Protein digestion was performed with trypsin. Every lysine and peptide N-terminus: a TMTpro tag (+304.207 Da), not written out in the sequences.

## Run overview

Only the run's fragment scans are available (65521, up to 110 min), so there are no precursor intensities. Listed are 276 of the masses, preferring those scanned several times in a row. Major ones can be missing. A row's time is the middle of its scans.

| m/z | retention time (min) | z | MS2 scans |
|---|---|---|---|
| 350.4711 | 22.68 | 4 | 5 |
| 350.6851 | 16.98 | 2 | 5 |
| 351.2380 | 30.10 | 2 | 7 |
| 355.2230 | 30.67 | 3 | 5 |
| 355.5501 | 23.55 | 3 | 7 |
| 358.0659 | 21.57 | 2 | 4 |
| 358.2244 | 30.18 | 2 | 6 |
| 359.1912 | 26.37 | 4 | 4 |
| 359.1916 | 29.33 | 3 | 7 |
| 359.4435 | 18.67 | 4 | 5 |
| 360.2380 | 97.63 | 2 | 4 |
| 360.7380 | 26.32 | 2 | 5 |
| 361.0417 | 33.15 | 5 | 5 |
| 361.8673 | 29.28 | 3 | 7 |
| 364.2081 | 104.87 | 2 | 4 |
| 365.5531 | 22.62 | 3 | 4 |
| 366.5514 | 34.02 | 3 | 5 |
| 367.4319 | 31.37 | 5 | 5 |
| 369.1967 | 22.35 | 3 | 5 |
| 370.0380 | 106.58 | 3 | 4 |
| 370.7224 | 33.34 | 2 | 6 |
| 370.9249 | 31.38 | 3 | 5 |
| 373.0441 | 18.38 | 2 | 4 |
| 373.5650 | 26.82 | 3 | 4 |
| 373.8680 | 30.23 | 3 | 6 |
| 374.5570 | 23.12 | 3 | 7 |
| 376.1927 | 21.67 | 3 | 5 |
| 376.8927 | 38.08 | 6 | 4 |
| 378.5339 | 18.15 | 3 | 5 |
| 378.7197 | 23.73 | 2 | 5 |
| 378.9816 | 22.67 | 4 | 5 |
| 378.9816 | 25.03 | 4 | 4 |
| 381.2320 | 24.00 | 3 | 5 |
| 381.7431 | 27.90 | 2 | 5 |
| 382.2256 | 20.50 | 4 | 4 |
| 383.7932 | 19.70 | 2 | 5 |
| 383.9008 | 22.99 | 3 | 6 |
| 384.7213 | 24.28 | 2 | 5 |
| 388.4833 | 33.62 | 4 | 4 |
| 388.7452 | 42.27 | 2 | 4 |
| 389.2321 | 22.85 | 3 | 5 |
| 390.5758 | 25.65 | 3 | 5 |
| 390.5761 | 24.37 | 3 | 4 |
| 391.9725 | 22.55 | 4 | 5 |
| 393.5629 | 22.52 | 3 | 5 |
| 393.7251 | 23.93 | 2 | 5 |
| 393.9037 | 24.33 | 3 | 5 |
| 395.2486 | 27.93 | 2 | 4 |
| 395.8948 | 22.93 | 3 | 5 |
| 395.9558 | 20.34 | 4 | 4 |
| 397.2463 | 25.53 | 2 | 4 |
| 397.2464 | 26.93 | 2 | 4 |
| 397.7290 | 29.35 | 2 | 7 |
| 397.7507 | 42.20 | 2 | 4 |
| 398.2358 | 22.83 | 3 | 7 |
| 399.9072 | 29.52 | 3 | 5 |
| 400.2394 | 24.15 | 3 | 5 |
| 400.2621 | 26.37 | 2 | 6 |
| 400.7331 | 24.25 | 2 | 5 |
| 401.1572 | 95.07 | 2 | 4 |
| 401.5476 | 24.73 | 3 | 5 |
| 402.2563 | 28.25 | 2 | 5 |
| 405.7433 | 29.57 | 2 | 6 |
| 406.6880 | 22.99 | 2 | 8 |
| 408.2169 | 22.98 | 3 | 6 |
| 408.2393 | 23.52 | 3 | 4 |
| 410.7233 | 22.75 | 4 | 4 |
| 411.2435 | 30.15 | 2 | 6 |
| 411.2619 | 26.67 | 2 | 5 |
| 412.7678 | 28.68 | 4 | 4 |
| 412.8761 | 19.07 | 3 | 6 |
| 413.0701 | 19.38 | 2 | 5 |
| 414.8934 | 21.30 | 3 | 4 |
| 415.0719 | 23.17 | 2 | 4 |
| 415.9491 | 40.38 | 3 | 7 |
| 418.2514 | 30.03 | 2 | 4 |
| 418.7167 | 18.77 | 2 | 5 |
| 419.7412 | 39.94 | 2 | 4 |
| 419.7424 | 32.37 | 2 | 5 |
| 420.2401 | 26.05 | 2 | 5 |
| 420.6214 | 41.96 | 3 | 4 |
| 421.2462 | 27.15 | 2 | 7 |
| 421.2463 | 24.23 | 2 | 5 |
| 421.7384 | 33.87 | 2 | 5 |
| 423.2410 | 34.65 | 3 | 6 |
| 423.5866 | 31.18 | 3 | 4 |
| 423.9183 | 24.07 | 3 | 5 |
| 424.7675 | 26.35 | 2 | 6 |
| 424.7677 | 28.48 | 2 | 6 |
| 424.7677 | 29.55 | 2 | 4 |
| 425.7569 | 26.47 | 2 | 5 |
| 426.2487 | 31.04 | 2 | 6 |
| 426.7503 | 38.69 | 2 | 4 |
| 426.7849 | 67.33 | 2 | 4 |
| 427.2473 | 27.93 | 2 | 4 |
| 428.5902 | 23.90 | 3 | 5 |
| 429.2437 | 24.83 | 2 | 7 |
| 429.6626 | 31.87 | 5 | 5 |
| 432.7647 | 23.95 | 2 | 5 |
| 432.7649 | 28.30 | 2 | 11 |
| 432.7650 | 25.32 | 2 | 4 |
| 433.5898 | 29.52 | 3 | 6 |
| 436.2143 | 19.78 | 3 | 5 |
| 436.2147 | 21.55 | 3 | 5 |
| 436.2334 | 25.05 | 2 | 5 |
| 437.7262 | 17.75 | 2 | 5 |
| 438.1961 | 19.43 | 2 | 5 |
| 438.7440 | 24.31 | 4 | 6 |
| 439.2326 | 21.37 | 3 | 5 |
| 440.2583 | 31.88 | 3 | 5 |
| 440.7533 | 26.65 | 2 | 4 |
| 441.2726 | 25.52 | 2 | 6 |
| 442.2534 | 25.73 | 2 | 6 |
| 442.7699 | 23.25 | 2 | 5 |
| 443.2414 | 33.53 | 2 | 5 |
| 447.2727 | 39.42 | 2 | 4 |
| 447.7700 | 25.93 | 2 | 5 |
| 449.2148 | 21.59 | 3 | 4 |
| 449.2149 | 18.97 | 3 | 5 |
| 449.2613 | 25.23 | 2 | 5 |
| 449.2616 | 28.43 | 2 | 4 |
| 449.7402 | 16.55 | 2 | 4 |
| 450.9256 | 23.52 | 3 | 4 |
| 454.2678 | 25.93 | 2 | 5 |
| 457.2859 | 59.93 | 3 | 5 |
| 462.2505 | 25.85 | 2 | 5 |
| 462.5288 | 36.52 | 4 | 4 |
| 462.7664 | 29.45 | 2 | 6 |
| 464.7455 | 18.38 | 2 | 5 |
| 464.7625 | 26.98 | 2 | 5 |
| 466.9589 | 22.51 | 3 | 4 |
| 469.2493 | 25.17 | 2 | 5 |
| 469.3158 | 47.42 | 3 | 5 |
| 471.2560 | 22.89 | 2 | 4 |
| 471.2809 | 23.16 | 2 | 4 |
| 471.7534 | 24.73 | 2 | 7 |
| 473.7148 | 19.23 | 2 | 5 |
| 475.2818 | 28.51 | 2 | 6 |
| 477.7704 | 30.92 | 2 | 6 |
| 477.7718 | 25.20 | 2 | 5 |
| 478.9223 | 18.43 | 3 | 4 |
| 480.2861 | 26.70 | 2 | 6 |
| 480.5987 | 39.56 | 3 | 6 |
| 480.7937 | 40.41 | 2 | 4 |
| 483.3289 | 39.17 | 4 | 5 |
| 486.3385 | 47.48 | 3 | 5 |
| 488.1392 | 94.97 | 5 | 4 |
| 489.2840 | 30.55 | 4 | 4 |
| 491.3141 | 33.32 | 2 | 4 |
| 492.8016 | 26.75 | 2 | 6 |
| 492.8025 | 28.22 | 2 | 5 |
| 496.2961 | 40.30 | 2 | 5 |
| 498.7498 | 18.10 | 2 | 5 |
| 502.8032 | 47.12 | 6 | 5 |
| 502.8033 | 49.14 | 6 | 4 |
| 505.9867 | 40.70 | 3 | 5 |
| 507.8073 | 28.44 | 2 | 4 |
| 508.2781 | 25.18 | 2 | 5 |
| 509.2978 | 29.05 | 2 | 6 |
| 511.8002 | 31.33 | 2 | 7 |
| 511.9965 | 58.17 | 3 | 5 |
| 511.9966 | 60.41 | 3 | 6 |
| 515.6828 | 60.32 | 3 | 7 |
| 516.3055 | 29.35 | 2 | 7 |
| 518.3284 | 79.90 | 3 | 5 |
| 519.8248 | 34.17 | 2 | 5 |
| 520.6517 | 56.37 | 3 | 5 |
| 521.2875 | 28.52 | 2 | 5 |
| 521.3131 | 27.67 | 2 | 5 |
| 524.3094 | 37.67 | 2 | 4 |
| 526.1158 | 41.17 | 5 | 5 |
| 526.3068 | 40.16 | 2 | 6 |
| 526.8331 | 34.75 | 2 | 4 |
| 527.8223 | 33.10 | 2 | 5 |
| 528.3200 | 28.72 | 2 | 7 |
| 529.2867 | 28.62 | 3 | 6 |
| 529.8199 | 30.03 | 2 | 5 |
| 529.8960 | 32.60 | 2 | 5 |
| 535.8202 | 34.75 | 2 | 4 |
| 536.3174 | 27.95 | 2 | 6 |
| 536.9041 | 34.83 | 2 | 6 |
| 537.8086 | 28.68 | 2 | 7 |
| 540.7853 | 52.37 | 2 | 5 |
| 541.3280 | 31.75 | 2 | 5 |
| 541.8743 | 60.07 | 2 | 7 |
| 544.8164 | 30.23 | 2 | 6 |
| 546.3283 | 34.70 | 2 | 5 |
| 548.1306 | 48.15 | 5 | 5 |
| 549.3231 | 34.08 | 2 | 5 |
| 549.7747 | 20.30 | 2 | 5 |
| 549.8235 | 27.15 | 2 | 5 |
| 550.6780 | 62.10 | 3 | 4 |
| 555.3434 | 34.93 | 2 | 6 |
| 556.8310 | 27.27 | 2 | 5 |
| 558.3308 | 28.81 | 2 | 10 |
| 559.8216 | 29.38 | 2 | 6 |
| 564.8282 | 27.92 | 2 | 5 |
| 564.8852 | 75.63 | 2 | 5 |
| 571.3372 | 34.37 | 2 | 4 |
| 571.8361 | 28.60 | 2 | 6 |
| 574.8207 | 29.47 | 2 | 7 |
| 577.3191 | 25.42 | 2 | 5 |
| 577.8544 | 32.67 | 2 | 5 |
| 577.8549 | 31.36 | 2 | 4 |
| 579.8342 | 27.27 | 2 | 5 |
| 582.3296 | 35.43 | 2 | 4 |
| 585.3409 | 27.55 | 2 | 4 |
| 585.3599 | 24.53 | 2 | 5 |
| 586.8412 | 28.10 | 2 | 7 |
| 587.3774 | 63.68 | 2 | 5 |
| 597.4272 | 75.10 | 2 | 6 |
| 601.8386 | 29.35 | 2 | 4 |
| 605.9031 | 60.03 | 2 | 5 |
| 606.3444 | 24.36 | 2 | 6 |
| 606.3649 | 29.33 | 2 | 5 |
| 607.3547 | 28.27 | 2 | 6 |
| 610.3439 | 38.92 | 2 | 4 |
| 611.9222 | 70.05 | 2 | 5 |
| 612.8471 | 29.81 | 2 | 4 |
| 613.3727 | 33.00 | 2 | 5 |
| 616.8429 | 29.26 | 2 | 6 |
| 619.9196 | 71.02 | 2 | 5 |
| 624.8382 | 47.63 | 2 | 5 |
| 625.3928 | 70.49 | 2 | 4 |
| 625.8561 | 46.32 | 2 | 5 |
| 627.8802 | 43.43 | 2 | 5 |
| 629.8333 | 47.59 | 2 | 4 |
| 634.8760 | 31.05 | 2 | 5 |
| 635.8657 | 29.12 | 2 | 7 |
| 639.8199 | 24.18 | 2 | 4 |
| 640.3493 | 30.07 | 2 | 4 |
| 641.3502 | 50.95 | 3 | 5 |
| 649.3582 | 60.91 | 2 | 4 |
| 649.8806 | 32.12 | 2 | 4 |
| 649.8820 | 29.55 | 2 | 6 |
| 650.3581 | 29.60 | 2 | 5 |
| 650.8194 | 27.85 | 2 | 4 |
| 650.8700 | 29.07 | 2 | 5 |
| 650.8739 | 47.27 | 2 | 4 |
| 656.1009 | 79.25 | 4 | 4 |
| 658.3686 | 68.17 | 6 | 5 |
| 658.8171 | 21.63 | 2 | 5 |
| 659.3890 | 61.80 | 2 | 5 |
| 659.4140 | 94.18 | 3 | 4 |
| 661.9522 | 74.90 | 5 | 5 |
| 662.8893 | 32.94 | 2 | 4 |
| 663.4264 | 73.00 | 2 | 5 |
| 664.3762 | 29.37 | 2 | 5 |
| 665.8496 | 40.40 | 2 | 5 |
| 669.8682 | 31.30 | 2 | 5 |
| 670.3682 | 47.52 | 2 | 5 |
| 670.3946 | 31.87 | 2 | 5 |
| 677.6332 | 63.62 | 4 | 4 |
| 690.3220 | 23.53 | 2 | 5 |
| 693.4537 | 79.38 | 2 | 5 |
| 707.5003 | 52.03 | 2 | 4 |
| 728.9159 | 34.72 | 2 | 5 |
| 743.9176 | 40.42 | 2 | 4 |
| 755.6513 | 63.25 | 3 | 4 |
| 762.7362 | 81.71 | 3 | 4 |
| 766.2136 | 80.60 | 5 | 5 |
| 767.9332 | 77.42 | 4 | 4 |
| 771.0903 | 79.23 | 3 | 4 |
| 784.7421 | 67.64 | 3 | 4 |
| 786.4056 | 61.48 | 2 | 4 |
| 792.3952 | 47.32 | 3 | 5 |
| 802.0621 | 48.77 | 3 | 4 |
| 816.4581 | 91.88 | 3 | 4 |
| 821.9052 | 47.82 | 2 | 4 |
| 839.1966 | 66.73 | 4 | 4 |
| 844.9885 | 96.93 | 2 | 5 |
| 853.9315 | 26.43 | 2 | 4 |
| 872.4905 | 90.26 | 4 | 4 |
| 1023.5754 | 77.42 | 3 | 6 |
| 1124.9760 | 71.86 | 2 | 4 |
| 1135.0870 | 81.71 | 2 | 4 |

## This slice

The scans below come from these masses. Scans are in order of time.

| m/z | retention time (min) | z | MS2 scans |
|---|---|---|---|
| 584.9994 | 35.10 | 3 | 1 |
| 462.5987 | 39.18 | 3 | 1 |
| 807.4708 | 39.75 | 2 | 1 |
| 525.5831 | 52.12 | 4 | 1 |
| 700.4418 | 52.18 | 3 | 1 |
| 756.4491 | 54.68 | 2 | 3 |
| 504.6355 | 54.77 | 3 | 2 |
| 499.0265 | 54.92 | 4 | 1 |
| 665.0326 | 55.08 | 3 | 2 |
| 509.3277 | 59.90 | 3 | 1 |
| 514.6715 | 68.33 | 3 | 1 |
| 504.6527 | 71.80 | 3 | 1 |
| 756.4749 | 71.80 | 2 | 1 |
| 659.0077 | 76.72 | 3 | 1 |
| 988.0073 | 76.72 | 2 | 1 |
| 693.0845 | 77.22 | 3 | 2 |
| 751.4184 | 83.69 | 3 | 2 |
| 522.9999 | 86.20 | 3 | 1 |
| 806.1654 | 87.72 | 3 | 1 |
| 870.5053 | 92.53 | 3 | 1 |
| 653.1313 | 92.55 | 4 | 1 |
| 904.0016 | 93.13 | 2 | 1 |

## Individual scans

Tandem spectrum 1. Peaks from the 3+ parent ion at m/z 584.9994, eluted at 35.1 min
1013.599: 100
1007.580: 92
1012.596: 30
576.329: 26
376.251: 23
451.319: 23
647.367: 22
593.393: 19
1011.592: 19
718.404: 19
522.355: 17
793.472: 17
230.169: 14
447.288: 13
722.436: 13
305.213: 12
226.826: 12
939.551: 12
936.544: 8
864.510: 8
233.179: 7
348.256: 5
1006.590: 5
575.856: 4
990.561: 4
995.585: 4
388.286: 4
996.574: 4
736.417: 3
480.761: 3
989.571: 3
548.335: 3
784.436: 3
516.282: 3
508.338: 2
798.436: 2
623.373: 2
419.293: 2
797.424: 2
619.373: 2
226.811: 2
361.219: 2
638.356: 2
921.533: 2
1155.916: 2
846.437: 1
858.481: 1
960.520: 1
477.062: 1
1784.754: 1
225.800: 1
Peak identities:
305.21  intact tag
451.32  y1
480.76  b8²⁺
508.34  y2
516.28  b9²⁺
623.37  y3
722.44  y4
793.47  y5
960.52  b8
Peptide: RGAGGAGEAVDGK
Chance of being right: 90%
Could also be: none in contention

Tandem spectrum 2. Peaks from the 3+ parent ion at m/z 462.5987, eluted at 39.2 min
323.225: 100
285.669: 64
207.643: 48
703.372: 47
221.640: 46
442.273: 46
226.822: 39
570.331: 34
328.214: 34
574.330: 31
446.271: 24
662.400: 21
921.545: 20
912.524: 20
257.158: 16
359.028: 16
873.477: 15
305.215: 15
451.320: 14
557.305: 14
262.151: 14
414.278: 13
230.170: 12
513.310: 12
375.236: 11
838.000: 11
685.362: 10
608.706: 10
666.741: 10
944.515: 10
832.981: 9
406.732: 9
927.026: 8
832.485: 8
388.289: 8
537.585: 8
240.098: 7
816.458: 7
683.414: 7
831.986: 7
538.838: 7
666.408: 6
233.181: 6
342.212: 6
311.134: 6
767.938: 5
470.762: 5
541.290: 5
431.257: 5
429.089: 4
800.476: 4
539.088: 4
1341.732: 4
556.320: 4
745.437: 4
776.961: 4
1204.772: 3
Peak identities:
221.64  b1²⁺
257.16  b2²⁺
262.15  y2
285.67  b3²⁺
305.22  intact tag
342.21  b4²⁺
375.24  y3
406.73  b5²⁺
414.28  a1
442.27  b1
446.27  y4
470.76  b6²⁺
513.31  b2
556.32  y5-H2O
557.31  y5-NH3
570.33  b3
574.33  y5
683.41  b4
685.36  y6-H2O
703.37  y6
816.46  y7
873.48  y8
944.52  y9
Peptide: HAGIEQAISR
Chance of being right: 99%
Could also be: none in contention

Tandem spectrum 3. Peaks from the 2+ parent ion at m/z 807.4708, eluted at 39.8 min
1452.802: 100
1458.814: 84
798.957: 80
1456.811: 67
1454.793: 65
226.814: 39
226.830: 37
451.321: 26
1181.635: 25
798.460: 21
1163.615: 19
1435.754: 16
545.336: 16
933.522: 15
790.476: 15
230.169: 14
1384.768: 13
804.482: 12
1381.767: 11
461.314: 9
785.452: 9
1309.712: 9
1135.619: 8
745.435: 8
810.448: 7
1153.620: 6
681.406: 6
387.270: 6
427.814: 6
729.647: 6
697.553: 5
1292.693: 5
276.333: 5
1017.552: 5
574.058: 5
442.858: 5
Peak identities:
451.32  y1
461.31  b1
681.41  y3
798.46  p-H2O²⁺
798.96  p-NH3²⁺
804.48  b4
810.45  y4
933.52  b5
1017.55  b6-NH3
1135.62  y7-H2O
1153.62  y7
1163.62  b7
Peptide: RLTEETEK
Chance of being right: 95%
Could also be: none in contention

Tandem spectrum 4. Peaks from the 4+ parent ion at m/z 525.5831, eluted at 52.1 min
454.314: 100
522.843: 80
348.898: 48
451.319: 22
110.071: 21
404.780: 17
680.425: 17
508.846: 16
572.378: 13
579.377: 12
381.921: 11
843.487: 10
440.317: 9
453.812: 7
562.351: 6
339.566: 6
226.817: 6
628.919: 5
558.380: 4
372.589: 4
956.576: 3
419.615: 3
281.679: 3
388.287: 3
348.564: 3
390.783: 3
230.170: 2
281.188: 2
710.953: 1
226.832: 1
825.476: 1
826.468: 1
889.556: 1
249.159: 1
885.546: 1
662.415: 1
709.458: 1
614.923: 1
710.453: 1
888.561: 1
Peak identities:
110.07  imm. H
281.68  y2-NH3²⁺
348.90  b4³⁺
381.92  b5³⁺
404.78  b2²⁺
419.62  b6³⁺
451.32  y1
454.31  b3²⁺
522.84  b4²⁺
562.35  y2-NH3
572.38  b5²⁺
579.38  y2
628.92  b6²⁺
662.42  y3-H2O
680.43  y3
710.45  b7²⁺
710.95  b7²⁺ 13C
825.48  y4-H2O
826.47  y4-NH3
843.49  y4
956.58  y5
Peptide: KAVHVLYTQK
Chance of being right: 99%
Could also be: none in contention

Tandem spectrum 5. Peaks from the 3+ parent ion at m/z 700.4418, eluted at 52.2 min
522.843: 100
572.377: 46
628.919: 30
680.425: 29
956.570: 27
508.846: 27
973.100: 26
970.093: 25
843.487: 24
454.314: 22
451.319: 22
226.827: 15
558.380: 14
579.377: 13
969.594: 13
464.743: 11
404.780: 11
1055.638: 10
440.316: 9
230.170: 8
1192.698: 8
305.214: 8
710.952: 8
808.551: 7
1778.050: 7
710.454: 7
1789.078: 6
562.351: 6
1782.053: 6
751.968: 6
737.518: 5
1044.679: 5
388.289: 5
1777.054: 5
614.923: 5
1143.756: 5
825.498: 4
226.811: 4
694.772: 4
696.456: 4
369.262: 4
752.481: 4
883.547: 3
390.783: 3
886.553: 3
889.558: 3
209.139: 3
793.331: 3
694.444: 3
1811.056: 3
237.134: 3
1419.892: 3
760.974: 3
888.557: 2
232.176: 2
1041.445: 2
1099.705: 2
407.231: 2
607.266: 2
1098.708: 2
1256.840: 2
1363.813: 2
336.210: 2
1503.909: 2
Same neutral mass as scan 4, in a different charge state and at about the same time. The peaks in common include that scan's b5²⁺, b6²⁺, b7²⁺, y1, y2, y3, y4 and y5.
Peak identities:
209.14  int(VH-CO)
237.13  int(VH)
305.21  intact tag
369.26  b1²⁺
404.78  b2²⁺
451.32  y1
454.31  b3²⁺
522.84  b4²⁺
562.35  y2-NH3
572.38  b5²⁺
579.38  y2
628.92  b6²⁺
680.43  y3
694.44  p-H2O³⁺
694.77  p-NH3³⁺
710.45  b7²⁺
710.95  b7²⁺ 13C
737.52  b1
751.97  b8-H2O²⁺
760.97  b8²⁺
808.55  b2
843.49  y4
956.57  y5
1044.68  b4
1055.64  y6
1143.76  b5
1192.70  y7
1256.84  b6
1419.89  b7
1503.91  b8-NH3
Peptide: KAVHVLYTQK
Chance of being right: 99%
Could also be: none in contention

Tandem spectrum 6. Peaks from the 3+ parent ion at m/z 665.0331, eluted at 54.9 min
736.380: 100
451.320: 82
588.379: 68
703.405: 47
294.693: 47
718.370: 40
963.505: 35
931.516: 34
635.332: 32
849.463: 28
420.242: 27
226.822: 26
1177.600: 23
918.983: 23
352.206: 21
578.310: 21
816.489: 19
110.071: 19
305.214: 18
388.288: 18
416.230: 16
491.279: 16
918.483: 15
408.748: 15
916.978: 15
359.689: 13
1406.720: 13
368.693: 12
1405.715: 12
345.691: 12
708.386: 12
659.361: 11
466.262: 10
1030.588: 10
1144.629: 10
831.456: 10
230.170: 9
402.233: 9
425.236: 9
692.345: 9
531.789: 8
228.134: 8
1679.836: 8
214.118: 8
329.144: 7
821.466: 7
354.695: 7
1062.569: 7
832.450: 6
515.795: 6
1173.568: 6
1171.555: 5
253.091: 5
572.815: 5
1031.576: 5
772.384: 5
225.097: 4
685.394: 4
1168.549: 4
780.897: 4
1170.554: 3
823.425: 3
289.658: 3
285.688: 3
Peak identities:
110.07  imm. H
214.12  int(NV)
225.10  int(DH-CO)
228.13  int(IN)
253.09  int(DH)
294.69  y2²⁺
305.21  intact tag
329.14  int(NVD)
352.21  y3²⁺
408.75  y4²⁺
420.24  b1
451.32  y1
466.26  y5²⁺
491.28  b2
515.80  y6²⁺
572.82  y7²⁺
578.31  b3
588.38  y2
635.33  b4
659.36  p-NH3³⁺
685.39  y3-H2O
703.41  y3
708.39  a5
718.37  b5-H2O
736.38  b5
816.49  y4
821.47  a6
831.46  b6-H2O
849.46  b6
931.52  y5
963.51  b7
1030.59  y6
1062.57  b8
1144.63  y7
1177.60  b9
1405.72  b11
1406.72  b11 13C
Peptide: DASGTINVDIDHK
Chance of being right: 99%
Could also be: none in contention

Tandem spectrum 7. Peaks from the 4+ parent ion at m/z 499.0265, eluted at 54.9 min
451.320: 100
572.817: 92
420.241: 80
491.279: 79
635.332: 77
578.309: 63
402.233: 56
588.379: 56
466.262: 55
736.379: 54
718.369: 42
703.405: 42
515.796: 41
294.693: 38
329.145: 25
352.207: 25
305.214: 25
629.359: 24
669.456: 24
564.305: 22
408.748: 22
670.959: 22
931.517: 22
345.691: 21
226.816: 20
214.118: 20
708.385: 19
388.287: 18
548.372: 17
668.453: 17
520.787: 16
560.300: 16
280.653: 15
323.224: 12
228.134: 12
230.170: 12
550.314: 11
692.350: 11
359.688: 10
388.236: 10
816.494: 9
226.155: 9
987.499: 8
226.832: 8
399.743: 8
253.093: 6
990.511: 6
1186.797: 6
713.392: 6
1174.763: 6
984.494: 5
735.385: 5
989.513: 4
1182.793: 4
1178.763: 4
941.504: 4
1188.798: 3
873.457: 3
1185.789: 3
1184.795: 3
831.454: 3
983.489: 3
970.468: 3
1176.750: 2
The same neutral mass as scan 6, at another charge and at about the same time. The peaks in common include scan 6's y3, y3²⁺, y4, y4²⁺, y5, y5²⁺, y6²⁺ and y7²⁺.
Peak identities:
214.12  int(NV)
228.13  int(IN)
253.09  int(DH)
294.69  y2²⁺
305.21  intact tag
329.15  int(NVD)
352.21  y3²⁺
399.74  y4-H2O²⁺
408.75  y4²⁺
420.24  b1
451.32  y1
466.26  y5²⁺
491.28  b2
515.80  y6²⁺
550.31  a3
560.30  b3-H2O
564.31  y7-NH3²⁺
572.82  y7²⁺
578.31  b3
588.38  y2
629.36  y8²⁺
635.33  b4
703.41  y3
708.39  a5
718.37  b5-H2O
736.38  b5
816.49  y4
831.45  b6-H2O
931.52  y5
Peptide: DASGTINVDIDHK
Chance of being right: 99%
Could also be: none in contention

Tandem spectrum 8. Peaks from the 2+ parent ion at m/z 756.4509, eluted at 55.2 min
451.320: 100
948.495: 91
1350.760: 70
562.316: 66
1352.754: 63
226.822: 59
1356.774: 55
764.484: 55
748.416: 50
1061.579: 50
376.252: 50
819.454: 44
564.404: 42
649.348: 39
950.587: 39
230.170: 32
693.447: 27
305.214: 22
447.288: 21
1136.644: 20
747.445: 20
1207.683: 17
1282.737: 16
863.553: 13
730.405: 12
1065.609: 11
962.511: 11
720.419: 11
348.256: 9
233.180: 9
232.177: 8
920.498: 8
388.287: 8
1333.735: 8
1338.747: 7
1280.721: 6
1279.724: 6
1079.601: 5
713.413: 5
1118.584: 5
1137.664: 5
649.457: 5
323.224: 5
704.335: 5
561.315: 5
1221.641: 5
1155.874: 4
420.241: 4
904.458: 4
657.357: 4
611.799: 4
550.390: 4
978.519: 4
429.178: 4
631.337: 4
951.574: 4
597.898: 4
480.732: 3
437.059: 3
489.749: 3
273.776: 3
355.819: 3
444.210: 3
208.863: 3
Peak identities:
305.21  intact tag
348.26  a1
376.25  b1
447.29  b2
451.32  y1
562.32  b3
564.40  y2
631.34  b4-H2O
649.35  b4
693.45  y3
720.42  a5
730.41  b5-H2O
747.45  p-H2O²⁺
748.42  b5
764.48  y4
819.45  b6
863.55  y5
920.50  a7
948.50  b7
950.59  y6
1061.58  b8
1065.61  y7
1136.64  y8
Peptide: AADSVAEIK
Chance of being right: 99%
Could also be: none in contention

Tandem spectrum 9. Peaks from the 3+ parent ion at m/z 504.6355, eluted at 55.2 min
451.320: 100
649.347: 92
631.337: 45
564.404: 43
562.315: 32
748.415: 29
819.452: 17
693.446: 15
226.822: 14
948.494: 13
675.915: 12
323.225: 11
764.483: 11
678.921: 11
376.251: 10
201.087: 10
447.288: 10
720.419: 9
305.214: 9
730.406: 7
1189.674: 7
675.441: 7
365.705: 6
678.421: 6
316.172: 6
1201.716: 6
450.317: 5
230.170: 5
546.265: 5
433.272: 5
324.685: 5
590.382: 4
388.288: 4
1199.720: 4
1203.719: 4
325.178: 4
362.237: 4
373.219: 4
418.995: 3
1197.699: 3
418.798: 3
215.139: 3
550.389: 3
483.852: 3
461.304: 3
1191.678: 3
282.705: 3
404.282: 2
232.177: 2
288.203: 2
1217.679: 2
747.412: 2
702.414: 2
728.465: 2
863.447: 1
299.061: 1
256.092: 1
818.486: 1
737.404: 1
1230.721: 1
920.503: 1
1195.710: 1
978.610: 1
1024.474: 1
Same neutral mass as scan 8, at another charge and at about the same time. The peaks in common include that scan's b4, b5, b6, b7, y1, y2, y3 and y4.
Peak identities:
201.09  int(AE)
282.71  y2²⁺
305.21  intact tag
376.25  b1
447.29  b2
451.32  y1
562.32  b3
564.40  y2
631.34  b4-H2O
649.35  b4
675.44  y3-H2O
693.45  y3
720.42  a5
730.41  b5-H2O
748.42  b5
764.48  y4
819.45  b6
920.50  a7
948.49  b7
Peptide: AADSVAEIK
Chance of being right: 99%
Could also be: none in contention

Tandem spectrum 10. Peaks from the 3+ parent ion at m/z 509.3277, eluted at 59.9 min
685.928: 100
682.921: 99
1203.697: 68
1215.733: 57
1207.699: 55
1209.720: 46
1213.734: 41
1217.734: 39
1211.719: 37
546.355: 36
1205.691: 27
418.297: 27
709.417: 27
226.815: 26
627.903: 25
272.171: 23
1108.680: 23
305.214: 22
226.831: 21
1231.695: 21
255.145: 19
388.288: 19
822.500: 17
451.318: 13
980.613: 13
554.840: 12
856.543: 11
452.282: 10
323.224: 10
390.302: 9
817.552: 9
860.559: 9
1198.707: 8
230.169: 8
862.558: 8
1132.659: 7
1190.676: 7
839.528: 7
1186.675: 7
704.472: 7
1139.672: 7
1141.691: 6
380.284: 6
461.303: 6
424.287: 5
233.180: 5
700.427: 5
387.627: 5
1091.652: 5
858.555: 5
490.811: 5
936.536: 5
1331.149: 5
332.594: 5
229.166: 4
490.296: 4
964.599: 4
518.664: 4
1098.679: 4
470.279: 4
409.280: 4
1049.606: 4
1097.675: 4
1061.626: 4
Peak identities:
255.15  y2-NH3
272.17  y2
305.21  intact tag
390.30  a1
409.28  y4²⁺
418.30  b1
490.81  y5²⁺
546.36  b2
554.84  y6²⁺
627.90  b5²⁺
704.47  y3
709.42  b3
817.55  y4
822.50  b4
980.61  y5
1091.65  y6-NH3
1108.68  y6
Peptide: LQYLKPR
Chance of being right: 99%
Could also be: none in contention

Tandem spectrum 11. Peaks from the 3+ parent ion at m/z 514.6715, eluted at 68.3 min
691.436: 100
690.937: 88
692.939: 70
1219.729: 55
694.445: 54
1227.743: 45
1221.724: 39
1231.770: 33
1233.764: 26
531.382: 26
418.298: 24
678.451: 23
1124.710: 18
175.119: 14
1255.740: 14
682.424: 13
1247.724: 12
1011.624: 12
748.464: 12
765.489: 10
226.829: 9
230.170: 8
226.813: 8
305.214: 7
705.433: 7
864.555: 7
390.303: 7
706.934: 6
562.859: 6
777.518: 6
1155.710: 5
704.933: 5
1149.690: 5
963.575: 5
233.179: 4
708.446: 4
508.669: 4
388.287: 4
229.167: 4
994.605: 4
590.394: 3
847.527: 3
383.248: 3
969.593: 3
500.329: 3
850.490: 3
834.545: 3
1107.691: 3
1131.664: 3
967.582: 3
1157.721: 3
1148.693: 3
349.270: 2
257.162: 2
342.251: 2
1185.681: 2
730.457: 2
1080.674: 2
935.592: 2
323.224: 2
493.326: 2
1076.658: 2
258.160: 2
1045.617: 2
Peak identities:
175.12  y1
305.21  intact tag
383.25  y4²⁺
390.30  a1
418.30  b1
508.67  p-H2O³⁺
531.38  b2
562.86  y7²⁺
590.39  y2-NH3
678.45  b3
691.44  y3-NH3
748.46  y4-NH3
765.49  y4
777.52  b4
834.55  b5
847.53  y5-NH3
864.56  y5
935.59  b6
994.61  y6-NH3
1011.62  y6
1107.69  y7-NH3
1124.71  y7
Peptide: ILFVGTKR
Chance of being right: 99%
Could also be: none in contention

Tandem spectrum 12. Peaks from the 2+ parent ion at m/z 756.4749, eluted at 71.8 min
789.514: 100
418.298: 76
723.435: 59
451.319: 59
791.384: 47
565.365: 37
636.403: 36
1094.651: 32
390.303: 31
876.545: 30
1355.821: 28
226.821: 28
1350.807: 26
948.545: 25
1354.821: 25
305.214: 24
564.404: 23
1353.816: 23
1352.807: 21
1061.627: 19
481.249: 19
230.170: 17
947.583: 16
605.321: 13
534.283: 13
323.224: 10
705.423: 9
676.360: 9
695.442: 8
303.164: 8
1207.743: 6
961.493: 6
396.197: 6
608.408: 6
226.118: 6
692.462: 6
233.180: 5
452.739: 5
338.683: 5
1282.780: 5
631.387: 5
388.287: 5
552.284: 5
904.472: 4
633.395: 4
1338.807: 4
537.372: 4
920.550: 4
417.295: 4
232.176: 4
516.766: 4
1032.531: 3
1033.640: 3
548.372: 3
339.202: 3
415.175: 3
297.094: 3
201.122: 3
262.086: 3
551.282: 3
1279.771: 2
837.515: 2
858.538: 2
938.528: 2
Peak identities:
226.12  int(PQ)
305.21  intact tag
339.20  int(PQI)
390.30  a1
418.30  b1
451.32  y1
537.37  a2
564.40  y2
565.37  b2
608.41  a3
636.40  b3
692.46  y3
695.44  a4
705.42  b4-H2O
723.44  b4
789.51  y4
858.54  y5-H2O
876.55  y5
920.55  a6
947.58  y6
948.55  b6
1033.64  a7
1061.63  b7
1094.65  y7
Peptide: IFASPQIK
Chance of being right: 99%
Could also be: none in contention

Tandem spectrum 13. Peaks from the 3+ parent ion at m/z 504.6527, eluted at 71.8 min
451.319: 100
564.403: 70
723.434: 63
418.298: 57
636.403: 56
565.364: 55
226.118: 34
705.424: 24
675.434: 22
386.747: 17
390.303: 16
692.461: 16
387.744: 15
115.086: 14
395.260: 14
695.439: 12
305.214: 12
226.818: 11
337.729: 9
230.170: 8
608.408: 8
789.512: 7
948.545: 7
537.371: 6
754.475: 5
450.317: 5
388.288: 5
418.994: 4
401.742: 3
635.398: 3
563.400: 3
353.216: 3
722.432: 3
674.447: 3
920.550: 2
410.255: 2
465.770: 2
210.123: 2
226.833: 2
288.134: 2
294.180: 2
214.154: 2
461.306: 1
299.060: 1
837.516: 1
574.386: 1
Same neutral mass as scan 12, at another charge and at about the same time. Recurring here: that scan's b2, b3, b4, b6, y1, y2, y3 and y4.
Peak identities:
226.12  int(PQ)
305.21  intact tag
386.75  y4-NH3²⁺
390.30  a1
395.26  y4²⁺
418.30  b1
451.32  y1
537.37  a2
564.40  y2
565.36  b2
608.41  a3
636.40  b3
674.45  y3-H2O
675.43  y3-NH3
692.46  y3
695.44  a4
705.42  b4-H2O
723.43  b4
789.51  y4
920.55  a6
948.55  b6
Peptide: IFASPQIK
Chance of being right: 99%
Could also be: none in contention

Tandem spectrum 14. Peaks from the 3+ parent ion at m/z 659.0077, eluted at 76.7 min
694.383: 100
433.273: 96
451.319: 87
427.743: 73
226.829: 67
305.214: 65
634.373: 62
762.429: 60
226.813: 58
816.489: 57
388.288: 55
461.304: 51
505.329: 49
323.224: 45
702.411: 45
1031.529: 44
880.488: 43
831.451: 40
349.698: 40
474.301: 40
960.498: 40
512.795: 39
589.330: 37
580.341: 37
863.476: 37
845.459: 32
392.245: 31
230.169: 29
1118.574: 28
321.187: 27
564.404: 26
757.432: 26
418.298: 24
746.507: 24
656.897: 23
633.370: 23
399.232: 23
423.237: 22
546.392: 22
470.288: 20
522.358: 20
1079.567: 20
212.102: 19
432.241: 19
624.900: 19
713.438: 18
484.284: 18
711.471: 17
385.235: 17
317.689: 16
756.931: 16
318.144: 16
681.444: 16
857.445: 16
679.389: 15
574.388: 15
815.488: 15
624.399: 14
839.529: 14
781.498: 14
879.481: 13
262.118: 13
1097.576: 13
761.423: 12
Peak identities:
305.21  intact tag
433.27  b1
474.30  y4
580.34  b2
589.33  y5
694.38  b3
702.41  y6
831.45  y7
857.45  b4
960.50  y8
1031.53  y9
1118.57  y10
Peptide: QFNYSAEELDSVIR
Chance of being right: 99%
Could also be: none in contention
Likely interfering peptide: SIEQTFSIIKPNAM[+15.9949]K [z=4] - y1 451.32, b2 505.33, b3 634.37, b4 762.43, b5 863.48, y5 880.49, b7 1097.58

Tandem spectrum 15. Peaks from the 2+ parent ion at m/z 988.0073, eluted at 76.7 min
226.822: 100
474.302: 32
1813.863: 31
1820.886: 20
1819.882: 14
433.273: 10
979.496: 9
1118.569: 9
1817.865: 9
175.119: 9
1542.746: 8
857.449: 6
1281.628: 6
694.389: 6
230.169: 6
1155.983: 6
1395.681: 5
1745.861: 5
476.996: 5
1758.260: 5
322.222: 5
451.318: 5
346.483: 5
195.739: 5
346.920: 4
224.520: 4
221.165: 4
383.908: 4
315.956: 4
The same neutral mass as scan 14, at another charge and at about the same time. Recurring here: scan 14's b1, b3, b4, y4 and y10.
Peak identities:
175.12  y1
433.27  b1
474.30  y4
694.39  b3
857.45  b4
979.50  p-NH3²⁺
1118.57  y10
1281.63  y11
1395.68  y12
1542.75  y13
Peptide: QFNYSAEELDSVIR
Chance of being right: 90%
Could also be: none in contention

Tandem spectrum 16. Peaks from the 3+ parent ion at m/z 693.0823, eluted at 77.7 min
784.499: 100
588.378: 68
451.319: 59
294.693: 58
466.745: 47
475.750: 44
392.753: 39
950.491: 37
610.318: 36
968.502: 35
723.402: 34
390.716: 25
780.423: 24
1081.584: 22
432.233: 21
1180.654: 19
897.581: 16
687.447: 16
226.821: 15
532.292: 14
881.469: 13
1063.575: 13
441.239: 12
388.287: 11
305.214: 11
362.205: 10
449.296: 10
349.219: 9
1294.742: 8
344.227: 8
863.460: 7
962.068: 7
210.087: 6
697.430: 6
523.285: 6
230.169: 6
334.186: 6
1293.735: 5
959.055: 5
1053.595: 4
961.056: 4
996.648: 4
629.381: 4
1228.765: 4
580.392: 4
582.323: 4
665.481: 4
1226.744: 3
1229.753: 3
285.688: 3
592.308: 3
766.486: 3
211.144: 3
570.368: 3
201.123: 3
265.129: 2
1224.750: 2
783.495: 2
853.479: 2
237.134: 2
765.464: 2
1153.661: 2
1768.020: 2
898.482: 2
Peak identities:
201.12  int(SL)
211.14  int(LP)
237.13  int(VH)
294.69  y2²⁺
305.21  intact tag
334.19  int(PVH)
344.23  y3²⁺
392.75  y4²⁺
449.30  y5²⁺
451.32  y1
570.37  y2-H2O
582.32  a3
588.38  y2
592.31  b3-H2O
610.32  b3
687.45  y3
723.40  b4
766.49  y4-H2O
780.42  b5
784.50  y4
853.48  a6
863.46  b6-H2O
881.47  b6
897.58  y5
950.49  b7-H2O
968.50  b7
996.65  y6
1053.60  a8
1063.58  b8-H2O
1081.58  b8
1180.65  b9
1293.74  b10
1294.74  b10 13C
Peptide: SSMLGTSLVLPVHK
Chance of being right: 99%
Could also be: none in contention

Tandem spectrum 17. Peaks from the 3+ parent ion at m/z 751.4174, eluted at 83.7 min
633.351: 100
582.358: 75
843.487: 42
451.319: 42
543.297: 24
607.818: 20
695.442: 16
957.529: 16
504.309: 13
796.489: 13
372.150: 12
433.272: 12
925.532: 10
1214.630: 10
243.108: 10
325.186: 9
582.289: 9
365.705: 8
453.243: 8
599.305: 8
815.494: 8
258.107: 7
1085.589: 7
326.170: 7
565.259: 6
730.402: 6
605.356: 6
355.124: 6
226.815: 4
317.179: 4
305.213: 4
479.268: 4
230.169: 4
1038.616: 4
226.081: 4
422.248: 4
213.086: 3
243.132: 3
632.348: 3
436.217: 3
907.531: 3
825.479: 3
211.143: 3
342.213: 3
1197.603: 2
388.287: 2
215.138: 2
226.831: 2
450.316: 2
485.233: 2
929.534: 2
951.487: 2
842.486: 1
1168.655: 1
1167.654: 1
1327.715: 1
Peak identities:
211.14  int(PI)
215.14  int(TL)
243.11  int(NQ)
243.13  int(EI)
258.11  int(QE)
305.21  intact tag
325.19  int(PIN)
372.15  int(NQE)
433.27  b1
451.32  y1
453.24  int(PINQ)
485.23  int(INQE)
504.31  b2
582.29  int(PINQE)
582.36  y2
605.36  a3
633.35  b3
695.44  y3
730.40  b4
796.49  y4
815.49  a5
825.48  b5-H2O
843.49  b5
925.53  y5
929.53  a6
957.53  b6
1038.62  y6
1085.59  b7
1167.65  y7
1168.66  y7 13C
1197.60  b8-NH3
1214.63  b8
1327.72  b9
Peptide: QAEPINQEIETLMK
Chance of being right: 99%
Could also be: none in contention

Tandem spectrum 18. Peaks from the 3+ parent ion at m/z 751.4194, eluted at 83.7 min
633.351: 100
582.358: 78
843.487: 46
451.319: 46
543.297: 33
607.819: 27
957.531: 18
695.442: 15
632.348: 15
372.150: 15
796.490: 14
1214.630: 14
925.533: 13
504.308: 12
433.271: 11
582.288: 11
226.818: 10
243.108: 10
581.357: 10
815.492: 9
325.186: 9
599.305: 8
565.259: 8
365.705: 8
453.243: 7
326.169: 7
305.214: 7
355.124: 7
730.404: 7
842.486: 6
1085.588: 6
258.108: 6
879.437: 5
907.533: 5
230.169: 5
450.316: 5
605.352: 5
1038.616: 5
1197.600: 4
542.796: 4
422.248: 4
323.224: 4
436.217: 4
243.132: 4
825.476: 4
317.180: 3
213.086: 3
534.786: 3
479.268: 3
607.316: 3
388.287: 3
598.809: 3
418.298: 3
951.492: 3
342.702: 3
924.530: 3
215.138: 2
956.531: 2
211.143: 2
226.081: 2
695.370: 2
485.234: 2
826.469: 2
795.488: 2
The same precursor as scan 17 and at about the same time. The peaks in common include that scan's b7, b8, y1, y2, y3, y4, y5 and y6.
Peak identities:
211.14  int(PI)
215.14  int(TL)
243.11  int(NQ)
243.13  int(EI)
258.11  int(QE)
305.21  intact tag
325.19  int(PIN)
372.15  int(NQE)
433.27  b1
451.32  y1
453.24  int(PINQ)
485.23  int(INQE)
504.31  b2
582.29  int(PINQE)
582.36  y2
605.35  a3
633.35  b3
695.37  int(PINQEI)
695.44  y3
730.40  b4
796.49  y4
815.49  a5
825.48  b5-H2O
843.49  b5
925.53  y5
957.53  b6
1038.62  y6
1085.59  b7
1197.60  b8-NH3
1214.63  b8
Peptide: QAEPINQEIETLMK
Chance of being right: 99%
Could also be: none in contention

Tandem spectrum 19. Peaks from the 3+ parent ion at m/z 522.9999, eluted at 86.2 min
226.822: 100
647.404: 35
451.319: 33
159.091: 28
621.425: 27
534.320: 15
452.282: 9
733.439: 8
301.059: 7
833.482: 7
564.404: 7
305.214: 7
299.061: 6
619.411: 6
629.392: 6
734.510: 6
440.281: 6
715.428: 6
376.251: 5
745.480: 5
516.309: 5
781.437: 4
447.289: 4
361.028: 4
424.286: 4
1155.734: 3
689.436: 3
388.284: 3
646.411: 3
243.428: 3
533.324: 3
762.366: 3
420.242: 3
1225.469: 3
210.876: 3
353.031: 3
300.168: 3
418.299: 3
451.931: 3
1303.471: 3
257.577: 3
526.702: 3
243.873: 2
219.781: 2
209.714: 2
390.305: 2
Peak identities:
159.09  imm. W
300.17  int(LW)
305.21  intact tag
376.25  b1
447.29  b2
451.32  y1
452.28  y5-NH3²⁺
516.31  b3-H2O
534.32  b3
564.40  y2
619.41  a4
621.43  y3
629.39  b4-H2O
647.40  b4
734.51  y4
833.48  b5
Peptide: AASLWLGLK
Chance of being right: 99%
Could also be: none in contention

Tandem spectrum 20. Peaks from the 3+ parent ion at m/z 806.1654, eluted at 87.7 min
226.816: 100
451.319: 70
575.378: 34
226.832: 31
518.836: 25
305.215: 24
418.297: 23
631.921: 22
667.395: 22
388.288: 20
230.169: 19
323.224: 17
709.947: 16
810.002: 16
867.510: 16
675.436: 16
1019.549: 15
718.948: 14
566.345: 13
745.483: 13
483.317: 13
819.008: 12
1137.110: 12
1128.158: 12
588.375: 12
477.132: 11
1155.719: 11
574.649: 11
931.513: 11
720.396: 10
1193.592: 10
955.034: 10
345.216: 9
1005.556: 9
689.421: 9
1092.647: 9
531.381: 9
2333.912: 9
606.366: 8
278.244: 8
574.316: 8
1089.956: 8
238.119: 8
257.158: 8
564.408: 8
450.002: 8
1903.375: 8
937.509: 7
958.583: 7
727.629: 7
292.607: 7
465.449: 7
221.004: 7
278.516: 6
Peak identities:
305.22  intact tag
451.32  y1
483.32  b3²⁺
518.84  b4²⁺
566.35  y2
575.38  b5²⁺
631.92  b6²⁺
667.40  y3
675.44  b7²⁺
709.95  b8-H2O²⁺
718.95  b8²⁺
810.00  b10-H2O²⁺
819.01  b10²⁺
867.51  y5
Peptide: KIDAIISSLSITDK
Chance of being right: 99%
Could also be: none in contention

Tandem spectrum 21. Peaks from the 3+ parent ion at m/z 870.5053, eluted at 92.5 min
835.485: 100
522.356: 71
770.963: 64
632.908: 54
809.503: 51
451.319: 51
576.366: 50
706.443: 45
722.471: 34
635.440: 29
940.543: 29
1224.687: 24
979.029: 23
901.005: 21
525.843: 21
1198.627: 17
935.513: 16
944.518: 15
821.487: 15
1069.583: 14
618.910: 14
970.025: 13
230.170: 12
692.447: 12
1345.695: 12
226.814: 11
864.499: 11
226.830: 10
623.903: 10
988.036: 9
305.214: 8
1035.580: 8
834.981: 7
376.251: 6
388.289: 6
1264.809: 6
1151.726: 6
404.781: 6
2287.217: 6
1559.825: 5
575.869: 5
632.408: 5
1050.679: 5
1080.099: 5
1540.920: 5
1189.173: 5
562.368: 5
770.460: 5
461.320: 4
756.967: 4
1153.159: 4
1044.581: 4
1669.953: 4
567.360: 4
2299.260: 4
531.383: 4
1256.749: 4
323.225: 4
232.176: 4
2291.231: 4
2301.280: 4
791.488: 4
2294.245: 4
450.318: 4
Peak identities:
305.21  intact tag
376.25  b1
404.78  b2²⁺
451.32  y1
461.32  b3²⁺
522.36  y2
525.84  b4²⁺
567.36  b5-H2O²⁺
576.37  b5²⁺
623.90  b6-H2O²⁺
632.91  b6²⁺
635.44  y3
706.44  b7²⁺
722.47  y4
770.96  b8²⁺
791.49  y5-H2O
809.50  y5
835.49  b9²⁺
864.50  p-H2O³⁺
901.01  b10²⁺
935.51  b11-H2O²⁺
940.54  y6
944.52  b11²⁺
979.03  b12-H2O²⁺
988.04  b12²⁺
1035.58  b13-H2O²⁺
1044.58  b13²⁺
1050.68  b4
1069.58  y7
1080.10  b14²⁺
1151.73  b5
1198.63  y8
1264.81  b6
1345.70  y9
1540.92  b8
1559.83  y11
1669.95  b9
Peptide: AKLETLFEEMSSLAK
Chance of being right: 99%
Could also be: none in contention

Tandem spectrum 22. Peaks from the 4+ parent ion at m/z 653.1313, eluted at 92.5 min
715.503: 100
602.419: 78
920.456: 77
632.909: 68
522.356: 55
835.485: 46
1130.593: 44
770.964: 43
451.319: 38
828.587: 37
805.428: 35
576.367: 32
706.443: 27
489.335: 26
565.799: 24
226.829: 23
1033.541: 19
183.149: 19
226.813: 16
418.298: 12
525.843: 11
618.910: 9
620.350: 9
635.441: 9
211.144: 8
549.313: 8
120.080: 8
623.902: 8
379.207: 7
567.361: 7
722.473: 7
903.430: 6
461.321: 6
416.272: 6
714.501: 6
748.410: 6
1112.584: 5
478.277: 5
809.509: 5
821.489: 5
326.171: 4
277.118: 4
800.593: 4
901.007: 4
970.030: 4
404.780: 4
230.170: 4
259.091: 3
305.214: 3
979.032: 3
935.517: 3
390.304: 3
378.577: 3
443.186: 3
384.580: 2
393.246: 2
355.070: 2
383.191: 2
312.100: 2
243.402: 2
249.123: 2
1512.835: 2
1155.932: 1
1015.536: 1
Same neutral mass as scan 21, in a different charge state and at about the same time. Shared peaks include that scan's b8²⁺, b9²⁺, b10²⁺, y1, y2, y3, y4 and y5.
Peak identities:
120.08  imm. F
305.21  intact tag
404.78  b2²⁺
451.32  y1
461.32  b3²⁺
522.36  y2
525.84  b4²⁺
567.36  b5-H2O²⁺
576.37  b5²⁺
623.90  b6-H2O²⁺
632.91  b6²⁺
635.44  y3
706.44  b7²⁺
722.47  y4
770.96  b8²⁺
809.51  y5
835.49  b9²⁺
901.01  b10²⁺
935.52  b11-H2O²⁺
979.03  b12-H2O²⁺
Peptide: AKLETLFEEMSSLAK
Chance of being right: 99%
Could also be: none in contention
Likely interfering peptide: IALLLPLNGQAAVFGR [z=3] - y3 379.21, y4 478.28, b2 489.34, y5 549.31, b3 602.42, y6 620.35, b4 715.50, y7 748.41, y8 805.43, b5 828.59

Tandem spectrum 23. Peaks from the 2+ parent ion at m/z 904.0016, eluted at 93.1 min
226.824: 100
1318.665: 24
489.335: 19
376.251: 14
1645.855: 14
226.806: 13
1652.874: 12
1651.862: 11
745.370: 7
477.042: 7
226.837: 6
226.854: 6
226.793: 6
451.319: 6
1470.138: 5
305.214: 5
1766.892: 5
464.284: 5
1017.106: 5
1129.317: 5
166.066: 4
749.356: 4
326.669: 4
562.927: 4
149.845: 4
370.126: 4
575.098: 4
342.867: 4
Peak identities: -
Peptide: no reliable match

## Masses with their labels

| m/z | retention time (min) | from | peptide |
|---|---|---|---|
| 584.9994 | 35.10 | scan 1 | RGAGGAGEAVDGK |
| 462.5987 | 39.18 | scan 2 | HAGIEQAISR |
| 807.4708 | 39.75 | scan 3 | RLTEETEK |
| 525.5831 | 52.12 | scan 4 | KAVHVLYTQK |
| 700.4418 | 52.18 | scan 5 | KAVHVLYTQK |
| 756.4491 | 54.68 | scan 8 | AADSVAEIK |
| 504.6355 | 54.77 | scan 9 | AADSVAEIK |
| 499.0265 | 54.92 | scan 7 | DASGTINVDIDHK |
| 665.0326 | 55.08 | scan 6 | DASGTINVDIDHK |
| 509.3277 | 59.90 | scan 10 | LQYLKPR |
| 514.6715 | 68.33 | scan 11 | ILFVGTKR |
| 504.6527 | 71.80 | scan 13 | IFASPQIK |
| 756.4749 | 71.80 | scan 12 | IFASPQIK |
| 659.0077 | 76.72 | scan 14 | QFNYSAEELDSVIR |
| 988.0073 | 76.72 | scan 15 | QFNYSAEELDSVIR |
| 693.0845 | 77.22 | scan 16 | SSMLGTSLVLPVHK |
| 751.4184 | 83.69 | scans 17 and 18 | QAEPINQEIETLMK |
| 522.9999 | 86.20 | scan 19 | AASLWLGLK |
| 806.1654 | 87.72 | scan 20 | KIDAIISSLSITDK |
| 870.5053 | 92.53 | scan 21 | AKLETLFEEMSSLAK |
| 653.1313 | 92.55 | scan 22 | AKLETLFEEMSSLAK |
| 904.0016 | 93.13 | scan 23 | no label |